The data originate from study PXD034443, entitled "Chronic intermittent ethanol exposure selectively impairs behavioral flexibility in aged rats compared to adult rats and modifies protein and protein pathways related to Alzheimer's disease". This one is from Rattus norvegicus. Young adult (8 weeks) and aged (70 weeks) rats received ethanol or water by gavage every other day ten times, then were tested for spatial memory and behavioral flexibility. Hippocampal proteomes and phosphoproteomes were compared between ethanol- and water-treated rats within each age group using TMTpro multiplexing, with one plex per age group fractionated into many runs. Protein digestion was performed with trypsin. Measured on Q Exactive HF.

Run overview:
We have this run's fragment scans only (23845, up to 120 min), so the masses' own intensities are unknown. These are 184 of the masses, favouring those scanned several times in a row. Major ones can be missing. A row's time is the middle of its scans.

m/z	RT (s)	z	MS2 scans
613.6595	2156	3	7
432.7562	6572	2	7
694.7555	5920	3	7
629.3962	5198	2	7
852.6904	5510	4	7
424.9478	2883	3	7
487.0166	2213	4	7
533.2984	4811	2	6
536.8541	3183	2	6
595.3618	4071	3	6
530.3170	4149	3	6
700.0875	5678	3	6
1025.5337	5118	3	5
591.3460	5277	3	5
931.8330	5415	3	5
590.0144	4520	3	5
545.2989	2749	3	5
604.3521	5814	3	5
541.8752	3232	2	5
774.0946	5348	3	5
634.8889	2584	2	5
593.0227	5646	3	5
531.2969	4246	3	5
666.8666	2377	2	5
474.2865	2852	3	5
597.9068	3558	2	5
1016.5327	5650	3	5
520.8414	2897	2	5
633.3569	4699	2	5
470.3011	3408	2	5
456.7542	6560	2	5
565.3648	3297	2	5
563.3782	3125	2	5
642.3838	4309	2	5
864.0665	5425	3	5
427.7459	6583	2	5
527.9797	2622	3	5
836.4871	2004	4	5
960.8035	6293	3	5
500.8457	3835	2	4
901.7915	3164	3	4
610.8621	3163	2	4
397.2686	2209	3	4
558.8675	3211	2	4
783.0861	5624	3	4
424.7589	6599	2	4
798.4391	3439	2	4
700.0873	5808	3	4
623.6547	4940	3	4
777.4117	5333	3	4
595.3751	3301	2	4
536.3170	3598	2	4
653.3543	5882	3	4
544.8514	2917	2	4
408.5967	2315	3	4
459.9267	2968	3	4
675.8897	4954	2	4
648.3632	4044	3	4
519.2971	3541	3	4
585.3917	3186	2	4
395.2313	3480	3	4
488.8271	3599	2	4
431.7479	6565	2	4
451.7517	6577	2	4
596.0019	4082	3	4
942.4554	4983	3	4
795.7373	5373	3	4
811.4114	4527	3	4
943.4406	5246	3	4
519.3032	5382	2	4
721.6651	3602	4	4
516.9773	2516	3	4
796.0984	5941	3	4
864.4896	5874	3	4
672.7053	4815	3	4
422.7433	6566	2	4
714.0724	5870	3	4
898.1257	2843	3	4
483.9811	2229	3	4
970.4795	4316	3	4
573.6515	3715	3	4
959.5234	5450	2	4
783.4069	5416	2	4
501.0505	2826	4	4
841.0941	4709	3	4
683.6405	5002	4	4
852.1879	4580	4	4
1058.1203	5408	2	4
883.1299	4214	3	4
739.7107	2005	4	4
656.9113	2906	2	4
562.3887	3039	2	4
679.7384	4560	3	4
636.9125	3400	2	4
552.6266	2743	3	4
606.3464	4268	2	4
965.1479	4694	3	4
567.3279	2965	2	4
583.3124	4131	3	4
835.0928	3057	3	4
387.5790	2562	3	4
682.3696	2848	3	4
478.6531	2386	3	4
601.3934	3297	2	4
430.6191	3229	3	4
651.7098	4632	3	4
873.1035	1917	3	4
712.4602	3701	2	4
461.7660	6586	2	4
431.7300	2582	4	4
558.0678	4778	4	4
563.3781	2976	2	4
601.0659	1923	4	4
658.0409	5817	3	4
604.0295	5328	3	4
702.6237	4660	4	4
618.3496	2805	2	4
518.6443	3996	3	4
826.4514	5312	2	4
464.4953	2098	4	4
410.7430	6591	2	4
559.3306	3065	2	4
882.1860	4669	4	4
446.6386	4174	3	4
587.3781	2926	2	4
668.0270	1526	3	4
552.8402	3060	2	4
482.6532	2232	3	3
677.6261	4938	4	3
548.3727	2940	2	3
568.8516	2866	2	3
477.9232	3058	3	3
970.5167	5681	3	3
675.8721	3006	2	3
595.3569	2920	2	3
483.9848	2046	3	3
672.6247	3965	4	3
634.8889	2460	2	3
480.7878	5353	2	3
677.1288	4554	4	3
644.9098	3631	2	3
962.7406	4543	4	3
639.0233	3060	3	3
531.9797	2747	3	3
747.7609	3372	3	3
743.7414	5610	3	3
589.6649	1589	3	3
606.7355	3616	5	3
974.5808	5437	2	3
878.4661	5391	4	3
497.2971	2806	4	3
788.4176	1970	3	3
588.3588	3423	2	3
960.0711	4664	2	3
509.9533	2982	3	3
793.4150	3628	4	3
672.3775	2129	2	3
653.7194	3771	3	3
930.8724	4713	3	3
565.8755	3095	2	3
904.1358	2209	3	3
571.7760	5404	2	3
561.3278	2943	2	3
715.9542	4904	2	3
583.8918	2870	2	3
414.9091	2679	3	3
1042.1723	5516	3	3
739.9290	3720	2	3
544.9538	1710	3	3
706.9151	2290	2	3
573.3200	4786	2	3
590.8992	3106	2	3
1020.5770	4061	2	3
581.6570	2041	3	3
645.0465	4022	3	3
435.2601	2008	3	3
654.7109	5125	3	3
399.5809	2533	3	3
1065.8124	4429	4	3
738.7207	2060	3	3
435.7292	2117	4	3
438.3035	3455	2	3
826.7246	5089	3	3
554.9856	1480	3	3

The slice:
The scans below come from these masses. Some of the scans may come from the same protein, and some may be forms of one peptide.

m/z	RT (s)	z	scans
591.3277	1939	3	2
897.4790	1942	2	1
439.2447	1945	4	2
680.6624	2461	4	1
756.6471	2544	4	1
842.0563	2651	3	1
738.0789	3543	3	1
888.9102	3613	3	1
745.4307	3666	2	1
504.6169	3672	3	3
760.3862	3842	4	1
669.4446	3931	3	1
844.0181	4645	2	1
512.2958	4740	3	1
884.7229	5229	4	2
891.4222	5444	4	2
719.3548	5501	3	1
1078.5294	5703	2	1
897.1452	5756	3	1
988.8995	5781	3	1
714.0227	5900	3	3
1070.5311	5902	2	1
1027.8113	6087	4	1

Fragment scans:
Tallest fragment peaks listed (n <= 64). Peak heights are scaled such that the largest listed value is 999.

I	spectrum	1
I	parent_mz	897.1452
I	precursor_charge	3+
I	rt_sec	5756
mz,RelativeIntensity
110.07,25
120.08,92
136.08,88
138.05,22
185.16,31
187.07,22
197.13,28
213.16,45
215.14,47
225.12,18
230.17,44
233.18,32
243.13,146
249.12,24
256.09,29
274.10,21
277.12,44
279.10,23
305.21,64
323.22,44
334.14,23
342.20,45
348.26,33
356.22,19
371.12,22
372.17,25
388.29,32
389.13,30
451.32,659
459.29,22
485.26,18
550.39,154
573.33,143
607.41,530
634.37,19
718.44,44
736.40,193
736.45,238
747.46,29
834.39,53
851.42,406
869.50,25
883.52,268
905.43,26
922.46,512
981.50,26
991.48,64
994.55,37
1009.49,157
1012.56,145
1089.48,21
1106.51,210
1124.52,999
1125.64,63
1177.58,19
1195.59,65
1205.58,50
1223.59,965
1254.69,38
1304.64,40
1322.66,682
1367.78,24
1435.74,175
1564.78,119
Matched peaks:
120.08: Imm-F
136.08: Imm-Y
185.16: int. VL-CO
187.07: int. DA
213.16: int. VL
215.14: int. LE-CO
225.12: int. LE-H2O
243.13: int. LE
249.12: int. EF-CO
256.09: int. DAS-H2O
274.10: int. DAS
277.12: int. EF
279.10: int. YD
305.21: whole tag
334.14: int. FEG
342.20: int. VLE
356.22: int. LEL
372.17: int. ELE
389.13: int. DASD
451.32: y(1)
459.29: b(2)
485.26: int. LELE
550.39: y(2)
573.33: b(3)
607.41: y(3)
718.44: y(4)-H2O
736.40: b(4)
736.45: y(4)
834.39: b(5)-NH3
851.42: b(5)
883.52: y(5)
905.43: b(6)-NH3
922.46: b(6)
981.50: a(7)
991.48: b(7)-H2O
994.55: y(6)-H2O
1009.49: b(7)
1012.56: y(6)
1106.51: b(8)-H2O
1124.52: b(8)
1125.64: y(7)
1195.59: a(9)
1205.58: b(9)-H2O
1223.59: b(9)
1254.69: y(8)
1304.64: b(10)-H2O
1322.66: b(10)
1367.78: y(9)
1435.74: b(11)
1564.78: b(12)
Proposed peptide: (+304.21)-PGNYDASDVVLELEFEGVK(+304.21)
Conf.: 0.98
Source protein: V-type proton ATPase catalytic subunit A (Atp6v1a, A0A1W2Q641)

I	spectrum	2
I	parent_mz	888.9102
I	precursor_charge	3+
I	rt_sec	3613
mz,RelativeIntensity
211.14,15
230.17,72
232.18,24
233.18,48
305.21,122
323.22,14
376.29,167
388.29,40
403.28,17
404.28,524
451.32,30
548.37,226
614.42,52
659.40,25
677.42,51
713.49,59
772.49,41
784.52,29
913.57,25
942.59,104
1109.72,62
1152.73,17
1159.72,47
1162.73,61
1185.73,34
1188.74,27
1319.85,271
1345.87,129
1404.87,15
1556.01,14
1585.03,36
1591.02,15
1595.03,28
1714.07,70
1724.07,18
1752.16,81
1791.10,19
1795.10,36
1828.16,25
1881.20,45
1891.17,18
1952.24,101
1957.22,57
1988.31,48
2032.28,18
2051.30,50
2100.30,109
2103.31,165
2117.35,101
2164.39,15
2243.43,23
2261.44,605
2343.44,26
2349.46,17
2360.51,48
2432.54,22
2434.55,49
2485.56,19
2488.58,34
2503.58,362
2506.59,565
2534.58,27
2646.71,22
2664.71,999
Matched peaks:
211.14: int. PL
305.21: whole tag
376.29: a(1)
404.28: b(1)
451.32: y(1)
548.37: y(2)
614.42: b(3)
659.40: y(3)-H2O
677.42: y(3)
713.49: b(4)
772.49: int. EK(+304.21)PL
784.52: b(5)
913.57: b(6)
942.59: int. PLVAEK(+304.21)
1109.72: y(4)
1319.85: y(6)
1345.87: b(7)
1556.01: b(9)
1752.16: y(7)
1881.20: y(8)
1952.24: y(9)
1988.31: b(10)
2051.30: y(10)
2117.35: b(11)
2164.39: y(11)
2243.43: y(12)-H2O
2261.44: y(12)
2664.71: precursor
Proposed peptide: (+304.21)-VPLVAEK(+304.21)PLK(+304.21)EPK(+304.21)
Conf.: 0.99
Source protein: Glycine--tRNA ligase (Gars1, Q5I0G4)

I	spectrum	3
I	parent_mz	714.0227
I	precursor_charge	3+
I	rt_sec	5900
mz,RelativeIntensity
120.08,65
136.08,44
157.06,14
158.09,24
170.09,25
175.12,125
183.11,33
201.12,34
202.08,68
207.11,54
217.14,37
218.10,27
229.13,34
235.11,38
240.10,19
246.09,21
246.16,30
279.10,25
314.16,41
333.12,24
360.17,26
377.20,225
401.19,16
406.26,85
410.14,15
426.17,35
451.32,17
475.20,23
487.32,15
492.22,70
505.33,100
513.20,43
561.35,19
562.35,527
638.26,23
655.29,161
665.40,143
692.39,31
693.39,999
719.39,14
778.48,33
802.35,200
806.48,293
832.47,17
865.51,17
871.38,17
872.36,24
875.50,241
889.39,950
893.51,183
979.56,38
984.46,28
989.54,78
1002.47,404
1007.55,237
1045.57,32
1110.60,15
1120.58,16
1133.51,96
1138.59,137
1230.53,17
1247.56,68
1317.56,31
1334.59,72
Matched peaks:
120.08: Imm-F
136.08: Imm-Y
158.09: y(1)-NH3
175.12: y(1)
183.11: int. LS-H2O
201.12: int. LS
202.08: int. SN
207.11: int. SF-CO
218.10: int. NM-CO
229.13: y(2)-NH3
235.11: int. SF
246.09: int. NM
246.16: y(2)
279.10: int. YD
333.12: int. SNM
360.17: y(3)-NH3
377.20: y(3)
406.26: b(1)
410.14: int. YDM
426.17: int. FYD
475.20: y(4)-NH3
487.32: b(2)-H2O
492.22: y(4)
505.33: b(2)
513.20: int. SFYD
562.35: b(3)
638.26: y(5)-NH3
655.29: y(5)
665.40: a(4)
693.39: b(4)
778.48: a(5)
802.35: y(6)
806.48: b(5)
865.51: a(6)
871.38: y(7)-H2O
872.36: y(7)-NH3
875.50: b(6)-H2O
889.39: y(7)
893.51: b(6)
979.56: a(7)
984.46: y(8)-H2O
989.54: b(7)-H2O
1002.47: y(8)
1007.55: b(7)
1110.60: a(8)
1120.58: b(8)-H2O
1133.51: y(9)
1138.59: b(8)
1230.53: y(10)-NH3
1247.56: y(10)
1317.56: y(11)-NH3
1334.59: y(11)
Proposed peptide: (+304.21)-TVGMLSNMISFYDMAR
Conf.: 0.99
Source protein: V-type proton ATPase catalytic subunit A (Atp6v1a, A0A1W2Q641)

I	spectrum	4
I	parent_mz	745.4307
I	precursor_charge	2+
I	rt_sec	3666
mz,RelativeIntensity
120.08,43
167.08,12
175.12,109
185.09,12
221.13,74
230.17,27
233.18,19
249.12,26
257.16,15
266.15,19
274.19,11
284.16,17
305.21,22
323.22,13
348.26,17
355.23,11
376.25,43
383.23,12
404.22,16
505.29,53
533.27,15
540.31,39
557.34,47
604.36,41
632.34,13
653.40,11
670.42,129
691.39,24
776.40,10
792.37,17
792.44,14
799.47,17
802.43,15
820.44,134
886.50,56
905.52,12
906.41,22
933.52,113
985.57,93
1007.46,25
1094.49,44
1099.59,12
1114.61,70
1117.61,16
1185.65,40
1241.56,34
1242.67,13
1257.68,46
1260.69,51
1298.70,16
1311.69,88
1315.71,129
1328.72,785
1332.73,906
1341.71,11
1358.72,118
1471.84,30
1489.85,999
Matched peaks:
175.12: y(1)
257.16: y(2)-NH3
266.15: int. PSV-H2O
274.19: y(2)
284.16: int. PSV
305.21: whole tag
348.26: a(1)
376.25: b(1)
383.23: int. PSVV
505.29: b(2)
540.31: y(5)-NH3
557.34: y(5)
604.36: b(3)
653.40: y(6)-NH3
670.42: y(6)
691.39: b(4)
792.44: a(5)
799.47: y(7)
802.43: b(5)-H2O
820.44: b(5)
886.50: y(8)
905.52: a(6)
933.52: b(6)
985.57: y(9)
1099.59: b(8)-H2O
1114.61: y(10)
1117.61: b(8)
1489.85: precursor
Proposed peptide: (+304.21)-AEVSELPSVVR
Conf.: 0.99
Source protein: Glycine--tRNA ligase (Gars1, Q5I0G4)

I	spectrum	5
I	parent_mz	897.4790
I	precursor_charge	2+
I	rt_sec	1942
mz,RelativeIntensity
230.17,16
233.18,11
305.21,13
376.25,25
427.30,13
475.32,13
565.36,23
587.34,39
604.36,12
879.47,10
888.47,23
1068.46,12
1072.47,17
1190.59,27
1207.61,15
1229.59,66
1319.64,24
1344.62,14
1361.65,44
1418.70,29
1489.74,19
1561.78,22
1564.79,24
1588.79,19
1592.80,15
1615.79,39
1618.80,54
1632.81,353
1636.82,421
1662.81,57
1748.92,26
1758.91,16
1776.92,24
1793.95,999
Matched peaks:
305.21: whole tag
376.25: b(1)
475.32: b(2)
565.36: y(2)
604.36: b(3)
888.47: precursor-H2O^2
1190.59: y(8)
1229.59: b(9)
1319.64: y(9)
1418.70: y(10)
1793.95: precursor
Proposed peptide: (+304.21)-AVETTAQSDNK(+304.21) with a sodium ion in place of a proton (+21.982 Da) (unlocalised)
Conf.: 0.40
Other contenders: another sequence or form [0.60]
Source protein: V-type proton ATPase catalytic subunit A (Atp6v1a, A0A1W2Q641), if the peptide is right

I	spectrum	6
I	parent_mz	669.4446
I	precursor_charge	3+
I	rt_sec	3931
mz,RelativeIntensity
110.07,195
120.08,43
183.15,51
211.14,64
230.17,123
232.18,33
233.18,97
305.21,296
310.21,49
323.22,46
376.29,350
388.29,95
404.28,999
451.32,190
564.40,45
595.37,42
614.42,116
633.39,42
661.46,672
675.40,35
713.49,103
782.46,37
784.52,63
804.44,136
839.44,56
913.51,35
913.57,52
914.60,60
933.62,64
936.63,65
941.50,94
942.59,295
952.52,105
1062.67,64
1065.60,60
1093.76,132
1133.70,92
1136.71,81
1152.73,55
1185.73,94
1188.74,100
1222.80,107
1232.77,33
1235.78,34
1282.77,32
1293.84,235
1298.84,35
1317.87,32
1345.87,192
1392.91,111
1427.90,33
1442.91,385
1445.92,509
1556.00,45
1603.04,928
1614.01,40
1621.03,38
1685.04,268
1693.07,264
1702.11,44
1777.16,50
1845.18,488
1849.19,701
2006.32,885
Compared with scan 2, this peptide measures about 658.40 Da lighter. The peaks in common include that scan's b(1), b(3), b(4), b(5), b(6), b(7), b(9) and y(1). Shifted by that mass: that scan's y(6) to 661.46 (y(3) here), y(7) to 1093.76 (y(4) here), y(8) to 1222.80 (y(5) here), y(9) to 1293.84 (y(6) here), y(10) to 1392.91 (y(7) here).
Matched peaks:
183.15: int. PL-CO
211.14: int. PL
305.21: whole tag
310.21: int. PLV
376.29: a(1)
404.28: b(1)
451.32: y(1)
564.40: y(2)
614.42: b(3)
633.39: int. AEK(+304.21)
661.46: y(3)
713.49: b(4)
784.52: b(5)
913.57: b(6)
942.59: int. PLVAEK(+304.21)
1093.76: y(4)
1222.80: y(5)
1293.84: y(6)
1317.87: a(7)
1345.87: b(7)
1392.91: y(7)
1556.00: b(9)
1603.04: y(9)
2006.32: precursor
Proposed peptide: (+304.21)-VPLVAEK(+304.21)PLK(+304.21)
Conf.: 0.99
Source protein: Glycine--tRNA ligase (Gars1, Q5I0G4)

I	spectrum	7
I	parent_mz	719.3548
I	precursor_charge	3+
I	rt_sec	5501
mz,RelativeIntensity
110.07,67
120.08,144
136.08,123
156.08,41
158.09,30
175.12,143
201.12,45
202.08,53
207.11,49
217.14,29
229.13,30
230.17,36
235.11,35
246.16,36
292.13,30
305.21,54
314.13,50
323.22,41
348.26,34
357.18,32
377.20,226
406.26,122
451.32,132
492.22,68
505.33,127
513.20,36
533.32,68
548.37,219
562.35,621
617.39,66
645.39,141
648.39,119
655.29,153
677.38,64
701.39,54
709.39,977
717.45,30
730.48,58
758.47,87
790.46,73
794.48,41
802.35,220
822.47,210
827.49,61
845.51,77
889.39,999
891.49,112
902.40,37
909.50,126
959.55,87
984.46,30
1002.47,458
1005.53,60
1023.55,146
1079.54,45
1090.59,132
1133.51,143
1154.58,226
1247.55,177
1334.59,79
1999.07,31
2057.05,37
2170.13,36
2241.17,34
Against scan 3, the neutral mass is about 16.00 Da heavier. Recurring here: scan 3's y(4), y(5), y(6), y(7), y(8), y(9), y(10) and y(11). Moved by the same mass: scan 3's b(4) to 709.39, b(5) to 822.47, b(6) to 909.50, b(7) to 1023.55, b(8) to 1154.58.
Matched peaks:
120.08: Imm-F
136.08: Imm-Y
158.09: y(1)-NH3
175.12: y(1)
201.12: int. LS
202.08: int. SN
207.11: int. SF-CO
229.13: y(2)-NH3
235.11: int. SF
246.16: y(2)
305.21: whole tag
377.20: y(3)
406.26: b(1)
492.22: y(4)
505.33: b(2)
513.20: int. SFYD
562.35: b(3)
645.39: b(4)-CH4SO
655.29: y(5)
709.39: b(4)
758.47: b(5)-CH4SO
794.48: a(5)
802.35: y(6)
822.47: b(5)
845.51: b(6)-CH4SO
889.39: y(7)
891.49: b(6)-H2O
909.50: b(6)
959.55: b(7)-CH4SO
984.46: y(8)-H2O
1002.47: y(8)
1005.53: b(7)-H2O
1023.55: b(7)
1090.59: b(8)-CH4SO
1133.51: y(9)
1154.58: b(8)
1247.55: y(10)
1334.59: y(11)
Proposed peptide: (+304.21)-TVGM(+15.99)LSNMISFYDMAR
Conf.: 0.99
Source protein: V-type proton ATPase catalytic subunit A (Atp6v1a, A0A1W2Q641)

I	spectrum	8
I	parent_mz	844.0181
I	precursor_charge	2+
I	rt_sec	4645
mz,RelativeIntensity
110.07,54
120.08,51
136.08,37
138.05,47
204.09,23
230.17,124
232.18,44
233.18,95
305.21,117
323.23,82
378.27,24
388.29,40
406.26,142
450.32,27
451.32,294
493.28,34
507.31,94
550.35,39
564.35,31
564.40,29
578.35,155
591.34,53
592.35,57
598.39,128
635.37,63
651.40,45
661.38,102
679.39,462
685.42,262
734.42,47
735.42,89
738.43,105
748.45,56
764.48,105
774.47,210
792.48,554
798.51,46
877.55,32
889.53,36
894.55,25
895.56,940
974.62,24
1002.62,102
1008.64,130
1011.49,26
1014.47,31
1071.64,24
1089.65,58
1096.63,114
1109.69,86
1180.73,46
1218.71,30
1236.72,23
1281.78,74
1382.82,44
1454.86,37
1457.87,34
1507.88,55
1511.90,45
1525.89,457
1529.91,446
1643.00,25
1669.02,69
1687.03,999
Matched peaks:
120.08: Imm-F
305.21: whole tag
378.27: a(1)
406.26: b(1)
451.32: y(1)
507.31: b(2)
550.35: a(3)
578.35: b(3)
598.39: y(2)
651.40: a(4)
661.38: b(4)-H2O
679.39: b(4)
685.42: y(3)
764.48: a(5)
774.47: b(5)-H2O
792.48: b(5)
798.51: y(4)
877.55: y(5)-H2O
889.53: b(6)
895.56: y(5)
974.62: a(7)
1002.62: b(7)
1008.64: y(6)
1071.64: b(8)-H2O
1089.65: b(8)
1109.69: y(7)
1180.73: y(8)
1218.71: b(9)-H2O
1236.72: b(9)
1281.78: y(9)
1687.03: precursor
Proposed peptide: (+304.21)-TTATLPLSFK(+304.21)
Conf.: 0.99
Source protein: Muscarinic acetylcholine receptor M3 (Chrm3, P08483)

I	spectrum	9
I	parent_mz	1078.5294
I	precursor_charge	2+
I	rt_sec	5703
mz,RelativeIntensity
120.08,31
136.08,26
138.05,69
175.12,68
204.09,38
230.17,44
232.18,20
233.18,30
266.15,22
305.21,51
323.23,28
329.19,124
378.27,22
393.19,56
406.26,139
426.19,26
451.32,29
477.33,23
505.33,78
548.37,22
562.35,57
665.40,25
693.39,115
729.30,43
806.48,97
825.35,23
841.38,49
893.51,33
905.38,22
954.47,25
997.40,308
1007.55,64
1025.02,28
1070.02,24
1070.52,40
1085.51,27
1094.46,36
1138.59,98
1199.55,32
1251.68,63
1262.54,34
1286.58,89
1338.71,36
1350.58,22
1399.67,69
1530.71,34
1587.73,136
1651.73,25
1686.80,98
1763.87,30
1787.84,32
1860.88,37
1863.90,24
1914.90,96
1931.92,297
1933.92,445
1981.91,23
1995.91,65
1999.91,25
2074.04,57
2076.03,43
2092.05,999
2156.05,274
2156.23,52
The same neutral mass as scan 7, in a different charge state, but 3 min later. A modification may sit on another residue here, which would move the fragments between the two sites. Shared peaks include scan 7's b(1), b(2), b(3) and y(1).
Matched peaks:
120.08: Imm-F
136.08: Imm-Y
175.12: y(1)
305.21: whole tag
329.19: y(3)-CH4SO
378.27: a(1)
393.19: y(3)
406.26: b(1)
477.33: a(2)
505.33: b(2)
562.35: b(3)
665.40: a(4)
693.39: b(4)
806.48: b(5)
841.38: y(7)-CH4SO
893.51: b(6)
905.38: y(7)
954.47: y(8)-CH4SO
1007.55: b(7)
1070.02: precursor-NH3^2
1070.52: precursor-NH3^2 iso1
1085.51: y(9)-CH4SO
1138.59: b(8)
1199.55: y(10)-CH4SO
1251.68: b(9)
1286.58: y(11)-CH4SO
1338.71: b(10)
1350.58: y(11)
1399.67: y(12)-CH4SO
1530.71: y(13)-CH4SO
1587.73: y(14)-CH4SO
1651.73: y(14)
1686.80: y(15)-CH4SO
1763.87: b(13)
2156.05: precursor
Proposed peptide: (+304.21)-TVGMLSNMISFYDM(+15.99)AR
Conf.: 0.99
Source protein: V-type proton ATPase catalytic subunit A (Atp6v1a, A0A1W2Q641)

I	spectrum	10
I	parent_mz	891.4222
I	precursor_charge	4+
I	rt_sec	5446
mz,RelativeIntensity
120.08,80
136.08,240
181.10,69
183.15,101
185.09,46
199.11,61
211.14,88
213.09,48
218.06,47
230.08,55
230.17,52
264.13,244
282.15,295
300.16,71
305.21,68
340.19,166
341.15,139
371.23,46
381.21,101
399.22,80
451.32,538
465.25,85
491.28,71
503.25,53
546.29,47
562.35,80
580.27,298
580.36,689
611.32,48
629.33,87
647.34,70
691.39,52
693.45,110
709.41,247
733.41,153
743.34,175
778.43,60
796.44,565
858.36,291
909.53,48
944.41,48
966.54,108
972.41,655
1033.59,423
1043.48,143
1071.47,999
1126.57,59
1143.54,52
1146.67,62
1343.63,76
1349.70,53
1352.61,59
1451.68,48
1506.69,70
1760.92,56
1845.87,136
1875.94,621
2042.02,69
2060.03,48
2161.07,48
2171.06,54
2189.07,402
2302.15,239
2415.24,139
Matched peaks:
120.08: Imm-F
136.08: Imm-Y
181.10: int. PT-H2O
183.15: int. PL-CO
199.11: int. PT
211.14: int. PL
218.06: int. GC(+57.02)
230.08: int. DN
282.15: int. PTT-H2O
300.16: int. PTT
305.21: whole tag
340.19: int. PLE
399.22: int. VPTT
451.32: y(1)
465.25: b(1)
503.25: int. PLEY
546.29: int. PTTVF
562.35: y(2)-H2O
580.27: b(2)
580.36: y(2)
647.34: int. PTTVFT
691.39: y(3)-H2O
709.41: y(3)
743.34: b(3)
778.43: y(4)-H2O
796.44: y(4)
858.36: b(4)
909.53: y(5)
944.41: a(5)
966.54: y(6)
972.41: b(5)
1043.48: a(6)
1071.47: b(6)
1126.57: y(7)
1343.63: y(9)
1352.61: b(9)-H2O
1451.68: b(10)-H2O
1506.69: y(10)
1845.87: y(13)
Proposed peptide: (+304.21)-C(+57.02)DYDNVPTTVFTPLEYGC(+57.02)C(+57.02)GLSEEK(+304.21)
Conf.: 0.99
Source protein: Thioredoxin reductase 1, cytoplasmic (Txnrd1, O89049)

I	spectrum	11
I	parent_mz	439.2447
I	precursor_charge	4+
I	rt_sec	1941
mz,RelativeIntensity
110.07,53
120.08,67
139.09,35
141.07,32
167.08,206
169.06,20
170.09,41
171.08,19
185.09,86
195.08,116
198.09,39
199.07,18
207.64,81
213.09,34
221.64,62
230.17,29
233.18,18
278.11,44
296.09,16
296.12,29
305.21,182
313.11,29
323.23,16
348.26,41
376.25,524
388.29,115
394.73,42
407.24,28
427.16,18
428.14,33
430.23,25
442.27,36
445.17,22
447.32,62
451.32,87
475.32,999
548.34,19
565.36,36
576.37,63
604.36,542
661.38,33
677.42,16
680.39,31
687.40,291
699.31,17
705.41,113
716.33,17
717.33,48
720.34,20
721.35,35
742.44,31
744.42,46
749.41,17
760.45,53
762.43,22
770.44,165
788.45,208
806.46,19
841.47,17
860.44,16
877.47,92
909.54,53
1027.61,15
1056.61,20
Matched peaks: -
Proposed peptide: no reliable match

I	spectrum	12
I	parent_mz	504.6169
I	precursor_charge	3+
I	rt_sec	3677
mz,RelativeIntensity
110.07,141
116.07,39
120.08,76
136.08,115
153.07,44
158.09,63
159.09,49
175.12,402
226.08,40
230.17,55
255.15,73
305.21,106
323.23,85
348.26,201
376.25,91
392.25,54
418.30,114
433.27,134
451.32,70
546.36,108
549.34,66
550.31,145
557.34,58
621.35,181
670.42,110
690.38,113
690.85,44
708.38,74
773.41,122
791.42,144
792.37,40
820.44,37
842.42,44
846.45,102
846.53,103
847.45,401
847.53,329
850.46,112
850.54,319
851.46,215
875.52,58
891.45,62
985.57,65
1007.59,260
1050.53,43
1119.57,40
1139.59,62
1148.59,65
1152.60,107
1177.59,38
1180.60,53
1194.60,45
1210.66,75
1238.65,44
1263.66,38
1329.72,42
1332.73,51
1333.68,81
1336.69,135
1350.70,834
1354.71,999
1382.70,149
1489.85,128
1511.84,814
Matched peaks:
158.09: y(1)-NH3
175.12: y(1)
305.21: whole tag
348.26: a(1)
376.25: b(1)
557.34: y(5)
670.42: y(6)
842.42: b(5)
985.57: y(9)
1119.57: y(10)-NH3
1139.59: b(8)
1210.66: a(9)
1238.65: b(9)
1511.84: precursor
Proposed peptide: (+304.21)-AEVSELPSVVR + a sodium ion in place of a proton (+21.982 Da) (site open)
Conf.: 0.40
Other contenders: another sequence or form [0.60]
Source protein: Glycine--tRNA ligase (Gars1, Q5I0G4), if the peptide is right

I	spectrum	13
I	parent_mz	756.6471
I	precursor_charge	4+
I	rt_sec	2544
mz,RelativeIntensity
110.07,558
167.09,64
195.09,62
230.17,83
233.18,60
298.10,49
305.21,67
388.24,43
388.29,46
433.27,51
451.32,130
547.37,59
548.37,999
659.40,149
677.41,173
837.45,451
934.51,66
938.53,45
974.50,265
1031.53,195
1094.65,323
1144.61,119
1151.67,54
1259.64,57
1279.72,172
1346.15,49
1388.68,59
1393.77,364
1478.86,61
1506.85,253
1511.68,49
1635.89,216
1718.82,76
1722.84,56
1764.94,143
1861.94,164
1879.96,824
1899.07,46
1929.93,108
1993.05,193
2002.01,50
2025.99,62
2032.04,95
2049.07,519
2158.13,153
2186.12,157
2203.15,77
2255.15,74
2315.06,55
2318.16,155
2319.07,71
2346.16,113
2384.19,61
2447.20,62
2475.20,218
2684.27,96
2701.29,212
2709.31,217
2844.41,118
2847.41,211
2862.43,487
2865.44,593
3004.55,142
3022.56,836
Matched peaks:
110.07: Imm-H
167.09: int. GH-CO
195.09: int. GH
298.10: int. HC(+57.02)
305.21: whole tag
433.27: b(1)
451.32: y(1)
548.37: y(2)
659.40: y(3)-H2O
677.41: y(3)
837.45: y(4)
974.50: y(5)
1031.53: y(6)
1094.65: b(4)
1144.61: y(7)
1151.67: b(5)
1259.64: y(8)
1279.72: b(6)
1388.68: y(9)
1393.77: b(7)
1478.86: a(8)
1506.85: b(8)
1635.89: b(9)
1764.94: b(10)
1861.94: b(11)-H2O
1879.96: b(11)
1929.93: y(14)
1993.05: b(12)
2032.04: b(13)-H2O
Proposed peptide: (+304.21)-QK(+304.21)NN(+0.98)GQNLEEDLGHC(+57.02)EPK(+304.21)
Conf.: 0.90
Other contenders: (+304.21)-QK(+304.21)N(+0.98)NGQNLEEDLGHC(+57.02)EPK(+304.21) [0.10]
The site of the modification is ambiguous.
Source protein: GrpE protein homolog 1, mitochondrial (Grpel1, P97576)

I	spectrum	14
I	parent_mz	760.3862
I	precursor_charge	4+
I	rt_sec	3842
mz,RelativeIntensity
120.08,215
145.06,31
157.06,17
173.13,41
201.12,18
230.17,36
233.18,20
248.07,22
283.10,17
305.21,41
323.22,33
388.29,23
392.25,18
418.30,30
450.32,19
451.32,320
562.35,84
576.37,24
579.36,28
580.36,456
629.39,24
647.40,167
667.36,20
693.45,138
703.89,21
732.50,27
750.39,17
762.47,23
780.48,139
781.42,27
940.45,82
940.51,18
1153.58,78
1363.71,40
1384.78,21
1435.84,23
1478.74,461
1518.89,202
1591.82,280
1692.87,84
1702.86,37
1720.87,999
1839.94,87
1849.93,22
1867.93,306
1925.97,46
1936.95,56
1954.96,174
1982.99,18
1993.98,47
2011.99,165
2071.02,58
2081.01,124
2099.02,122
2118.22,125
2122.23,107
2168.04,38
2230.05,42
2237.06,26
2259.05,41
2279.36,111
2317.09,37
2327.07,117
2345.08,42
Matched peaks:
120.08: Imm-F
145.06: int. SG
173.13: int. SL-CO
201.12: int. SL
248.07: int. SC(+57.02)
305.21: whole tag
392.25: b(1)
451.32: y(1)
562.35: y(2)-H2O
580.36: y(2)
667.36: b(4)
693.45: y(3)
750.39: b(5)-H2O
762.47: y(4)-H2O
780.48: y(4)
940.45: b(7)
940.51: y(5)
1153.58: b(9)
1363.71: b(11)
1478.74: b(12)
1591.82: b(13)
1692.87: a(14)
1702.86: b(14)-H2O
1720.87: b(14)
1839.94: a(15)
1849.93: b(15)-H2O
1867.93: b(15)
1936.95: b(16)-H2O
1954.96: b(16)
1993.98: b(17)-H2O
2011.99: b(17)
2071.02: a(18)
2081.01: b(18)-H2O
2099.02: b(18)
2259.05: b(19)
Proposed peptide: (+304.21)-SSSTTGDGRPLDIEFSGSC(+57.02)SLEK(+304.21)
Conf.: 0.99
Source protein: NADH dehydrogenase [ubiquinone] 1 alpha subcomplex subunit 10, mitochondrial (Ndufa10, Q561S0)

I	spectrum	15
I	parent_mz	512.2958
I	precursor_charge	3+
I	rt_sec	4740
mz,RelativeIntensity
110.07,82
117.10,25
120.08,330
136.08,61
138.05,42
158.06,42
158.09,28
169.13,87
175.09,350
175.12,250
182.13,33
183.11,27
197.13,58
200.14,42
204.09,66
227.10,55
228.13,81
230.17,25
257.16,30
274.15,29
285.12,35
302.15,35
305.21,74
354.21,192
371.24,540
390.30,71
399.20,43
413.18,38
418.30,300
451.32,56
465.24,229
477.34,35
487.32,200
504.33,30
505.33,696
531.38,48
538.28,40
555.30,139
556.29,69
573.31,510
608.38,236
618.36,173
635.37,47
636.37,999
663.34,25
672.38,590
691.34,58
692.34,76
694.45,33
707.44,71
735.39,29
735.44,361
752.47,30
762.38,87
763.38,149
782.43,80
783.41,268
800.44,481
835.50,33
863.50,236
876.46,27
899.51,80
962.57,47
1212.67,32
Matched peaks:
158.09: y(1)-NH3
169.13: int. PV-CO
175.12: y(1)
197.13: int. PV
200.14: int. VQ-CO
228.13: int. VQ
257.16: y(2)-NH3
274.15: int. VW(+15.99)-CO
302.15: int. VW(+15.99)
305.21: whole tag
354.21: y(3)-NH3
371.24: y(3)
390.30: a(1)
399.20: int. VW(+15.99)P
418.30: b(1)
477.34: a(2)
487.32: b(2)-H2O
505.33: b(2)
555.30: y(4)-H2O
556.29: y(4)-NH3
573.31: y(4)
608.38: a(3)
618.36: b(3)-H2O
636.37: b(3)
672.38: y(5)
707.44: a(4)
735.44: b(4)
783.41: y(6)-NH3
800.44: y(6)
835.50: a(5)
863.50: b(5)
899.51: y(7)
962.57: b(6)
Proposed peptide: (+304.21)-LSMVQVW(+15.99)PVR
Conf.: 0.90
Source protein: V-type proton ATPase catalytic subunit A (Atp6v1a, A0A1W2Q641)

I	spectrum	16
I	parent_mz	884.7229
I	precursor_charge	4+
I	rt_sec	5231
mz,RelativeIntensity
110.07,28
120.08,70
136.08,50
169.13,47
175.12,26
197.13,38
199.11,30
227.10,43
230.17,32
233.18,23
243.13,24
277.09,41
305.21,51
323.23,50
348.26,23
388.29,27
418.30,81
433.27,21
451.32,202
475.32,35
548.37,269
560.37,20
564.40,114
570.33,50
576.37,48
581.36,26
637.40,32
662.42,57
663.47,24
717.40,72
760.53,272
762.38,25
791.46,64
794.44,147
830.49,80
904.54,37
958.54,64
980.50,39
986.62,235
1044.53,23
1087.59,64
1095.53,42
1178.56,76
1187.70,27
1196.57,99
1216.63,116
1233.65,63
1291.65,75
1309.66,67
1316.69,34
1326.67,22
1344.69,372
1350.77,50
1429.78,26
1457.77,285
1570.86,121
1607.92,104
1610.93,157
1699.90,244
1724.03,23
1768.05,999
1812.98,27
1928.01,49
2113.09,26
Matched peaks:
110.07: Imm-H
120.08: Imm-F
169.13: int. PV-CO
197.13: int. PV
199.11: int. TP
227.10: int. PE
243.13: int. LE
305.21: whole tag
433.27: b(1)
451.32: y(1)
564.40: y(2)
570.33: b(2)
663.47: y(3)
717.40: b(3)
760.53: y(4)
830.49: b(4)
958.54: b(5)
986.62: y(6)
1087.59: b(6)
1216.63: b(7)
1316.69: a(8)
1326.67: b(8)-H2O
1344.69: b(8)
1429.78: a(9)
1457.77: b(9)
1570.86: b(10)
1699.90: b(11)
1812.98: b(12)
1928.01: b(13)
Proposed peptide: (+304.21)-QHFIQEEQILEIDC(+57.02)TM(+15.99)LTPEPVLK(+304.21)
Conf.: 0.99
Source protein: Glycine--tRNA ligase (Gars1, Q5I0G4)

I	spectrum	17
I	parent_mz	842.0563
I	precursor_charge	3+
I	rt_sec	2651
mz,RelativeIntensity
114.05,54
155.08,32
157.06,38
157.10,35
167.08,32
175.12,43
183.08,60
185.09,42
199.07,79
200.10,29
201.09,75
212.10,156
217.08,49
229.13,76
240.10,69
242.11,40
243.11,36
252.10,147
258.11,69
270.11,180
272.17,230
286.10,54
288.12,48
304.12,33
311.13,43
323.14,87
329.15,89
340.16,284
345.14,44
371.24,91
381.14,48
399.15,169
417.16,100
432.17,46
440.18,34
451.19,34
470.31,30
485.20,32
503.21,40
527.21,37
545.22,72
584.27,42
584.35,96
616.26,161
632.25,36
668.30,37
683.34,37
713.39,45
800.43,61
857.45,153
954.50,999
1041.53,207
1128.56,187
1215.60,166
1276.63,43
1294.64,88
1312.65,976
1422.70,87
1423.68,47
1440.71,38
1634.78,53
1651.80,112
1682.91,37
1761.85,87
Matched peaks:
114.05: b(1)
155.08: int. PG
157.10: int. PS-CO
167.08: int. PS-H2O
175.12: y(1)
183.08: b(2)-H2O
185.09: int. PS
199.07: int. SE-H2O
200.10: int. QA
201.09: b(2)
212.10: int. PN
217.08: int. SE
240.10: int. EQ-H2O
242.11: int. SPG
243.11: int. NQ
258.11: int. EQ
270.11: b(3)-H2O
272.17: y(2)
286.10: int. SSE-H2O
288.12: b(3)
304.12: int. SSE
311.13: int. EQA-H2O
329.15: int. EQA
340.16: int. QPN
345.14: int. SEQ
371.24: y(3)
399.15: b(4)-H2O
417.16: b(4)
432.17: int. SSEQ
470.31: y(4)
485.20: int. PGSEN
527.21: b(5)-H2O
545.22: b(5)
584.27: int. PGSENV
584.35: y(5)
616.26: b(6)
713.39: y(6)
800.43: y(7)
857.45: y(8)
954.50: y(9)
1041.53: y(10)
1128.56: y(11)
1215.60: y(12)
1294.64: y(13)-H2O
1312.65: y(13)
1422.70: y(14)-H2O
1423.68: y(14)-NH3
1440.71: y(14)
1634.78: y(16)-NH3
1651.80: y(16)
1761.85: y(17)-H2O
Proposed peptide: (+42.01)-ASSEQAEQPNQPSSSPGSENVVPR
Conf.: 0.99
Source protein: Peroxisomal membrane protein PEX14 (Pex14, Q642G4)

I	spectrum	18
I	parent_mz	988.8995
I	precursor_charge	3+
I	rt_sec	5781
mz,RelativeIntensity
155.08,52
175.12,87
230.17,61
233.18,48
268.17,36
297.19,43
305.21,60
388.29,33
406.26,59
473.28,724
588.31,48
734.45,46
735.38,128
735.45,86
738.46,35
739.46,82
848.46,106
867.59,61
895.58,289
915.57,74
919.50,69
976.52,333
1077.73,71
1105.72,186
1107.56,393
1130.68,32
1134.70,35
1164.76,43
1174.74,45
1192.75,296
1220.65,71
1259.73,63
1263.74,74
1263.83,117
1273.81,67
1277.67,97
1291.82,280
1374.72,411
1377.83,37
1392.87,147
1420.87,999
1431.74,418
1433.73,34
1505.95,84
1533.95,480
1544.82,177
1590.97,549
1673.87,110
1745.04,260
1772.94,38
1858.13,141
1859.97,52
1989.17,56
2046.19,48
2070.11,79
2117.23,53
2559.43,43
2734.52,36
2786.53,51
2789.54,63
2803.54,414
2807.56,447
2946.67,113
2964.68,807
Matched peaks:
155.08: int. GP
175.12: y(1)
268.17: int. LGP
305.21: whole tag
406.26: b(1)
473.28: y(4)
588.31: y(5)
735.38: y(6)
848.46: y(7)
867.59: a(3)
895.58: b(3)
919.50: y(8)
976.52: y(9)
1077.73: a(5)
1105.72: b(5)
1107.56: y(10)
1164.76: a(6)
1174.74: b(6)-H2O
1192.75: b(6)
1220.65: y(11)
1263.83: a(7)
1273.81: b(7)-H2O
1277.67: y(12)
1291.82: b(7)
1374.72: y(13)
1392.87: a(8)
1420.87: b(8)
1431.74: y(14)
1505.95: a(9)
1533.95: b(9)
1544.82: y(15)
1590.97: b(10)
1673.87: y(16)
1745.04: b(12)
1772.94: y(17)
1858.13: b(13)
1859.97: y(18)
1989.17: b(14)
2046.19: b(15)
2070.11: y(20)
2117.23: b(16)
2559.43: y(22)
2964.68: precursor
Proposed peptide: (+304.21)-TGK(+304.21)PLSVELGPGIMGAIFDGIQR
Conf.: 0.99
Source protein: V-type proton ATPase catalytic subunit A (Atp6v1a, A0A1W2Q641)

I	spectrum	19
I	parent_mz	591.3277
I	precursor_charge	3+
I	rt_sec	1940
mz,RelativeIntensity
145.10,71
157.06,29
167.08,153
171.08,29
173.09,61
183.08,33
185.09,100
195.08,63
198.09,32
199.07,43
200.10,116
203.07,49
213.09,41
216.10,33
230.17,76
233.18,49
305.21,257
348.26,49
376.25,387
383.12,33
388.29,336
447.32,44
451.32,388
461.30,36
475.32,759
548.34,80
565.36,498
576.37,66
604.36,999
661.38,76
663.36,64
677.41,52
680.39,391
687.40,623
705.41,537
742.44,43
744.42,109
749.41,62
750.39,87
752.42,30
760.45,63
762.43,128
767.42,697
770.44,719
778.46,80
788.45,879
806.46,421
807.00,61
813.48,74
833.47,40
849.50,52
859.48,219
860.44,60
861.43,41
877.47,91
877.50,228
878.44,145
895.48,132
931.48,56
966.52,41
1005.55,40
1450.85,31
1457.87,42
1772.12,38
Matched peaks:
145.10: int. TA-CO
173.09: int. TA
198.09: int. QS-H2O
200.10: int. AQ
203.07: int. SD
216.10: int. QS
305.21: whole tag
348.26: a(1)
376.25: b(1)
447.32: a(2)
451.32: y(1)
475.32: b(2)
548.34: y(2)-NH3
565.36: y(2)
576.37: a(3)
604.36: b(3)
663.36: y(3)-NH3
677.41: a(4)
680.39: y(3)
687.40: b(4)-H2O
705.41: b(4)
749.41: y(4)-H2O
750.39: y(4)-NH3
767.42: y(4)
778.46: a(5)
788.45: b(5)-H2O
806.46: b(5)
849.50: a(6)
859.48: b(6)-H2O
877.47: y(5)-H2O
877.50: b(6)
895.48: y(5)
966.52: y(6)
1005.55: b(7)
Proposed peptide: (+304.21)-AVETTAQSDNK(+304.21)
Conf.: 0.99
Source protein: V-type proton ATPase catalytic subunit A (Atp6v1a, A0A1W2Q641)

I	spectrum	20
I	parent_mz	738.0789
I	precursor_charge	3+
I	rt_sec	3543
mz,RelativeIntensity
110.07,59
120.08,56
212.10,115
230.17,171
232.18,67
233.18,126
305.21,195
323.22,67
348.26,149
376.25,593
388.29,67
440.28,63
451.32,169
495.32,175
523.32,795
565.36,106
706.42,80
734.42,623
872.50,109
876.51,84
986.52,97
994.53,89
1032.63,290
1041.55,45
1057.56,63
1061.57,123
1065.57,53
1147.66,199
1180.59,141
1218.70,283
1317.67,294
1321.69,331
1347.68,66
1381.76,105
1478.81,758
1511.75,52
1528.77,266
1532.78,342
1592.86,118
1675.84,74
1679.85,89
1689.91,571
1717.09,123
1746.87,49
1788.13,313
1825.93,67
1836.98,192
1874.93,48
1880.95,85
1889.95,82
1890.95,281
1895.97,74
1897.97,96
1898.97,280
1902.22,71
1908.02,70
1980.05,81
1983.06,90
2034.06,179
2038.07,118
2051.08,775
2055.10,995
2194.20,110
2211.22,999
Matched peaks: -
Proposed peptide: no reliable match

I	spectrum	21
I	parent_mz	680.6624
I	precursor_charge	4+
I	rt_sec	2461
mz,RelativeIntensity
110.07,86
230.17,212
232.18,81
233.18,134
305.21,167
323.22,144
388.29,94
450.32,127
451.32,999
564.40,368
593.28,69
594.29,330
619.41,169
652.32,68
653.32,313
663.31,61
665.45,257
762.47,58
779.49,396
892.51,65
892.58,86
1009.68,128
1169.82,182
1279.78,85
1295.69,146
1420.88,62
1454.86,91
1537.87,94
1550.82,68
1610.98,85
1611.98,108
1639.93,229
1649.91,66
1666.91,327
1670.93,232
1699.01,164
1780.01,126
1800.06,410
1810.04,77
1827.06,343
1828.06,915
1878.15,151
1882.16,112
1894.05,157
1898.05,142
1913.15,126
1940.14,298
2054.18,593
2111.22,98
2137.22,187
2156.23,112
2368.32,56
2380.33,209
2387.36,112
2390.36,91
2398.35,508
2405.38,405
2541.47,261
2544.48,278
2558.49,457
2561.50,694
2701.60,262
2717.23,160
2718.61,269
Matched peaks:
305.21: whole tag
451.32: y(1)
564.40: y(2)
665.45: y(3)
762.47: y(4)-NH3
779.49: y(4)
892.58: y(5)
1169.82: b(2)
1550.82: y(11)
1611.98: b(6)
1699.01: b(7)
1800.06: a(8)
1810.04: b(8)-H2O
1828.06: b(8)
2156.23: b(11)
Proposed peptide: (+304.21)-K(+304.21)K(+304.21)PC(+57.02)GQSEINTLK(+304.21)
Conf.: 0.99
Source protein: Proline-serine-threonine phosphatase-interacting protein 2 (Pstpip2, A6KMX0)

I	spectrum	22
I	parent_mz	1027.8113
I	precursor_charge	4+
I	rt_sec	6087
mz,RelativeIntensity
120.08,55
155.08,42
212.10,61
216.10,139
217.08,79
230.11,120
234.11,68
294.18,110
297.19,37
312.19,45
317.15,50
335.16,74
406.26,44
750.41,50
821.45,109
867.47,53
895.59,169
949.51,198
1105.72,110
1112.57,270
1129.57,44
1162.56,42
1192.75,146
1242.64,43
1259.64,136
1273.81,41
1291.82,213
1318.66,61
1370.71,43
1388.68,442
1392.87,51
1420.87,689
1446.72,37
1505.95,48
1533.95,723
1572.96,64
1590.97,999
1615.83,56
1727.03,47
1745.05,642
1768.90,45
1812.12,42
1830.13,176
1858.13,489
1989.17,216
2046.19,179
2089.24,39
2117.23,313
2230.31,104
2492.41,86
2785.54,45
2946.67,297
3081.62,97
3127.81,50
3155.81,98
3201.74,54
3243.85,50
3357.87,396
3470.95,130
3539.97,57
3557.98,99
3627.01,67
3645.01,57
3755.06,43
Compared with scan 18, the neutral mass is about 1143.54 Da heavier. The peaks in common include scan 18's b(8), b(9), b(10), b(12), b(13), b(14), b(15) and b(16). Shifted by that mass: scan 18's y(1) to 1318.66 (y(12) here).
Matched peaks:
120.08: Imm-F
155.08: int. GP
212.10: int. GPG
216.10: y(2)-H2O
217.08: y(2)-NH3
230.11: int. QT
234.11: y(2)
317.15: y(3)-H2O
335.16: y(3)
406.26: b(1)
895.59: b(3)
1105.72: b(5)
1162.56: y(11)
1192.75: b(6)
1259.64: y(24)^2
1273.81: b(7)-H2O
1291.82: b(7)
1318.66: y(12)
1392.87: a(8)
1420.87: b(8)
1446.72: y(13)
1505.95: a(9)
1533.95: b(9)
1572.96: b(10)-H2O
1590.97: b(10)
1727.03: b(12)-H2O
1745.05: b(12)
1830.13: a(13)
1858.13: b(13)
1989.17: b(14)
2046.19: b(15)
2089.24: a(16)
2117.23: b(16)
2230.31: b(17)
2492.41: b(19)
2946.67: b(23)
3243.85: b(26)
Proposed peptide: (+304.21)-TGK(+304.21)PLSVELGPGIMGAIFDGIQRPLSDISSQTQS
Conf.: 0.99
Source protein: V-type proton ATPase catalytic subunit A (Atp6v1a, A0A1W2Q641)

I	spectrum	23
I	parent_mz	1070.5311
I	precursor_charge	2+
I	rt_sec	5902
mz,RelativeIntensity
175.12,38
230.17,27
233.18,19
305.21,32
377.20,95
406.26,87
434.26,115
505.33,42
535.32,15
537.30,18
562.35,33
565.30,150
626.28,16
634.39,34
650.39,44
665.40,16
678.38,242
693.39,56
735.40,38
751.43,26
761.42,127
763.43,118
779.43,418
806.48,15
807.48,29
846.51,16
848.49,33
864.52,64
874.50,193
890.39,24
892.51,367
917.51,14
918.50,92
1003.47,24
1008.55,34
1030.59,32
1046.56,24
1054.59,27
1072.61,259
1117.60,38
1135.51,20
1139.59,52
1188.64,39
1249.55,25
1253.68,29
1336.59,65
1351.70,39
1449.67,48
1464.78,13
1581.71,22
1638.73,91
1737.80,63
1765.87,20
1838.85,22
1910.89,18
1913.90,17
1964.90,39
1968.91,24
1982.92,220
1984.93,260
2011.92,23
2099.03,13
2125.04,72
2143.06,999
The same neutral mass as scan 3, at another charge and at about the same time. Recurring here: scan 3's b(1), b(2), b(3), b(4), b(5), y(1) and y(3).
Matched peaks:
175.12: y(1)
305.21: whole tag
377.20: y(3)
406.26: b(1)
505.33: b(2)
562.35: b(3)
665.40: a(4)
693.39: b(4)
806.48: b(5)
Proposed peptide: (+304.21)-TVGMLSNMISFYDMAR
Conf.: 0.90
Source protein: V-type proton ATPase catalytic subunit A (Atp6v1a, A0A1W2Q641)

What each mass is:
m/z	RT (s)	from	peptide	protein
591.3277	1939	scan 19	(+304.21)-AVETTAQSDNK(+304.21)	Atp6v1a
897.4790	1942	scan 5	(+304.21)-AVETTAQSDNK(+304.21), carrying a sodium ion in place of a proton (+21.982 Da) at an undetermined site (only a guess)	Atp6v1a, if the peptide is right
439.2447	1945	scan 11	unknown	-
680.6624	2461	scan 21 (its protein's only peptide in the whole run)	(+304.21)-K(+304.21)K(+304.21)PC(+57.02)GQSEINTLK(+304.21)	Pstpip2 (rests on one peptide)
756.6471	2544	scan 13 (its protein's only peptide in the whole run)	(+304.21)-QK(+304.21)NN(+0.98)GQNLEEDLGHC(+57.02)EPK(+304.21) (site uncertain)	Grpel1 (rests on one peptide)
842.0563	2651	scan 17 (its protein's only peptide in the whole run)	(+42.01)-ASSEQAEQPNQPSSSPGSENVVPR	Pex14 (rests on one peptide)
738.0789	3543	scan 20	unknown	-
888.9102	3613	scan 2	(+304.21)-VPLVAEK(+304.21)PLK(+304.21)EPK(+304.21)	Gars1
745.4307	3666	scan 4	(+304.21)-AEVSELPSVVR	Gars1
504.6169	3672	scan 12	(+304.21)-AEVSELPSVVR + a sodium ion in place of a proton (+21.982 Da) (site open) (only a guess)	Gars1, if the peptide is right
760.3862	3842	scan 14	(+304.21)-SSSTTGDGRPLDIEFSGSC(+57.02)SLEK(+304.21)	Ndufa10
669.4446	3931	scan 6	(+304.21)-VPLVAEK(+304.21)PLK(+304.21)	Gars1
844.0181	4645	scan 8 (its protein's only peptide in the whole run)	(+304.21)-TTATLPLSFK(+304.21)	Chrm3 (rests on one peptide)
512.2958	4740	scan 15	(+304.21)-LSMVQVW(+15.99)PVR	Atp6v1a
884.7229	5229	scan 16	(+304.21)-QHFIQEEQILEIDC(+57.02)TM(+15.99)LTPEPVLK(+304.21)	Gars1
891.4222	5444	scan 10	(+304.21)-C(+57.02)DYDNVPTTVFTPLEYGC(+57.02)C(+57.02)GLSEEK(+304.21)	Txnrd1
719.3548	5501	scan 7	(+304.21)-TVGM(+15.99)LSNMISFYDMAR	Atp6v1a
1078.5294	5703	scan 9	(+304.21)-TVGMLSNMISFYDM(+15.99)AR	Atp6v1a
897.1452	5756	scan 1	(+304.21)-PGNYDASDVVLELEFEGVK(+304.21)	Atp6v1a
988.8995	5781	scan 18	(+304.21)-TGK(+304.21)PLSVELGPGIMGAIFDGIQR	Atp6v1a
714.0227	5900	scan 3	(+304.21)-TVGMLSNMISFYDMAR	Atp6v1a
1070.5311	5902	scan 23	(+304.21)-TVGMLSNMISFYDMAR	Atp6v1a
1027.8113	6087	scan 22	(+304.21)-TGK(+304.21)PLSVELGPGIMGAIFDGIQRPLSDISSQTQS	Atp6v1a

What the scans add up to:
- Scans 1, 3, 7, 9, 15, 18, 19, 22 and 23: 6 peptides of V-type proton ATPase catalytic subunit A (Atp6v1a, A0A1W2Q641). These scans cover residues 128-161, 228-246, 249-258, 583-598 and 600-610 of its 663 residues. Scan 5 may belong here too.
- Scans 2, 4, 6 and 16: 4 peptides of Glycine--tRNA ligase (Gars1, Q5I0G4). These scans cover residues 156-179, 467-479 and 686-696 of its 728 residues. Scan 12 may belong here too.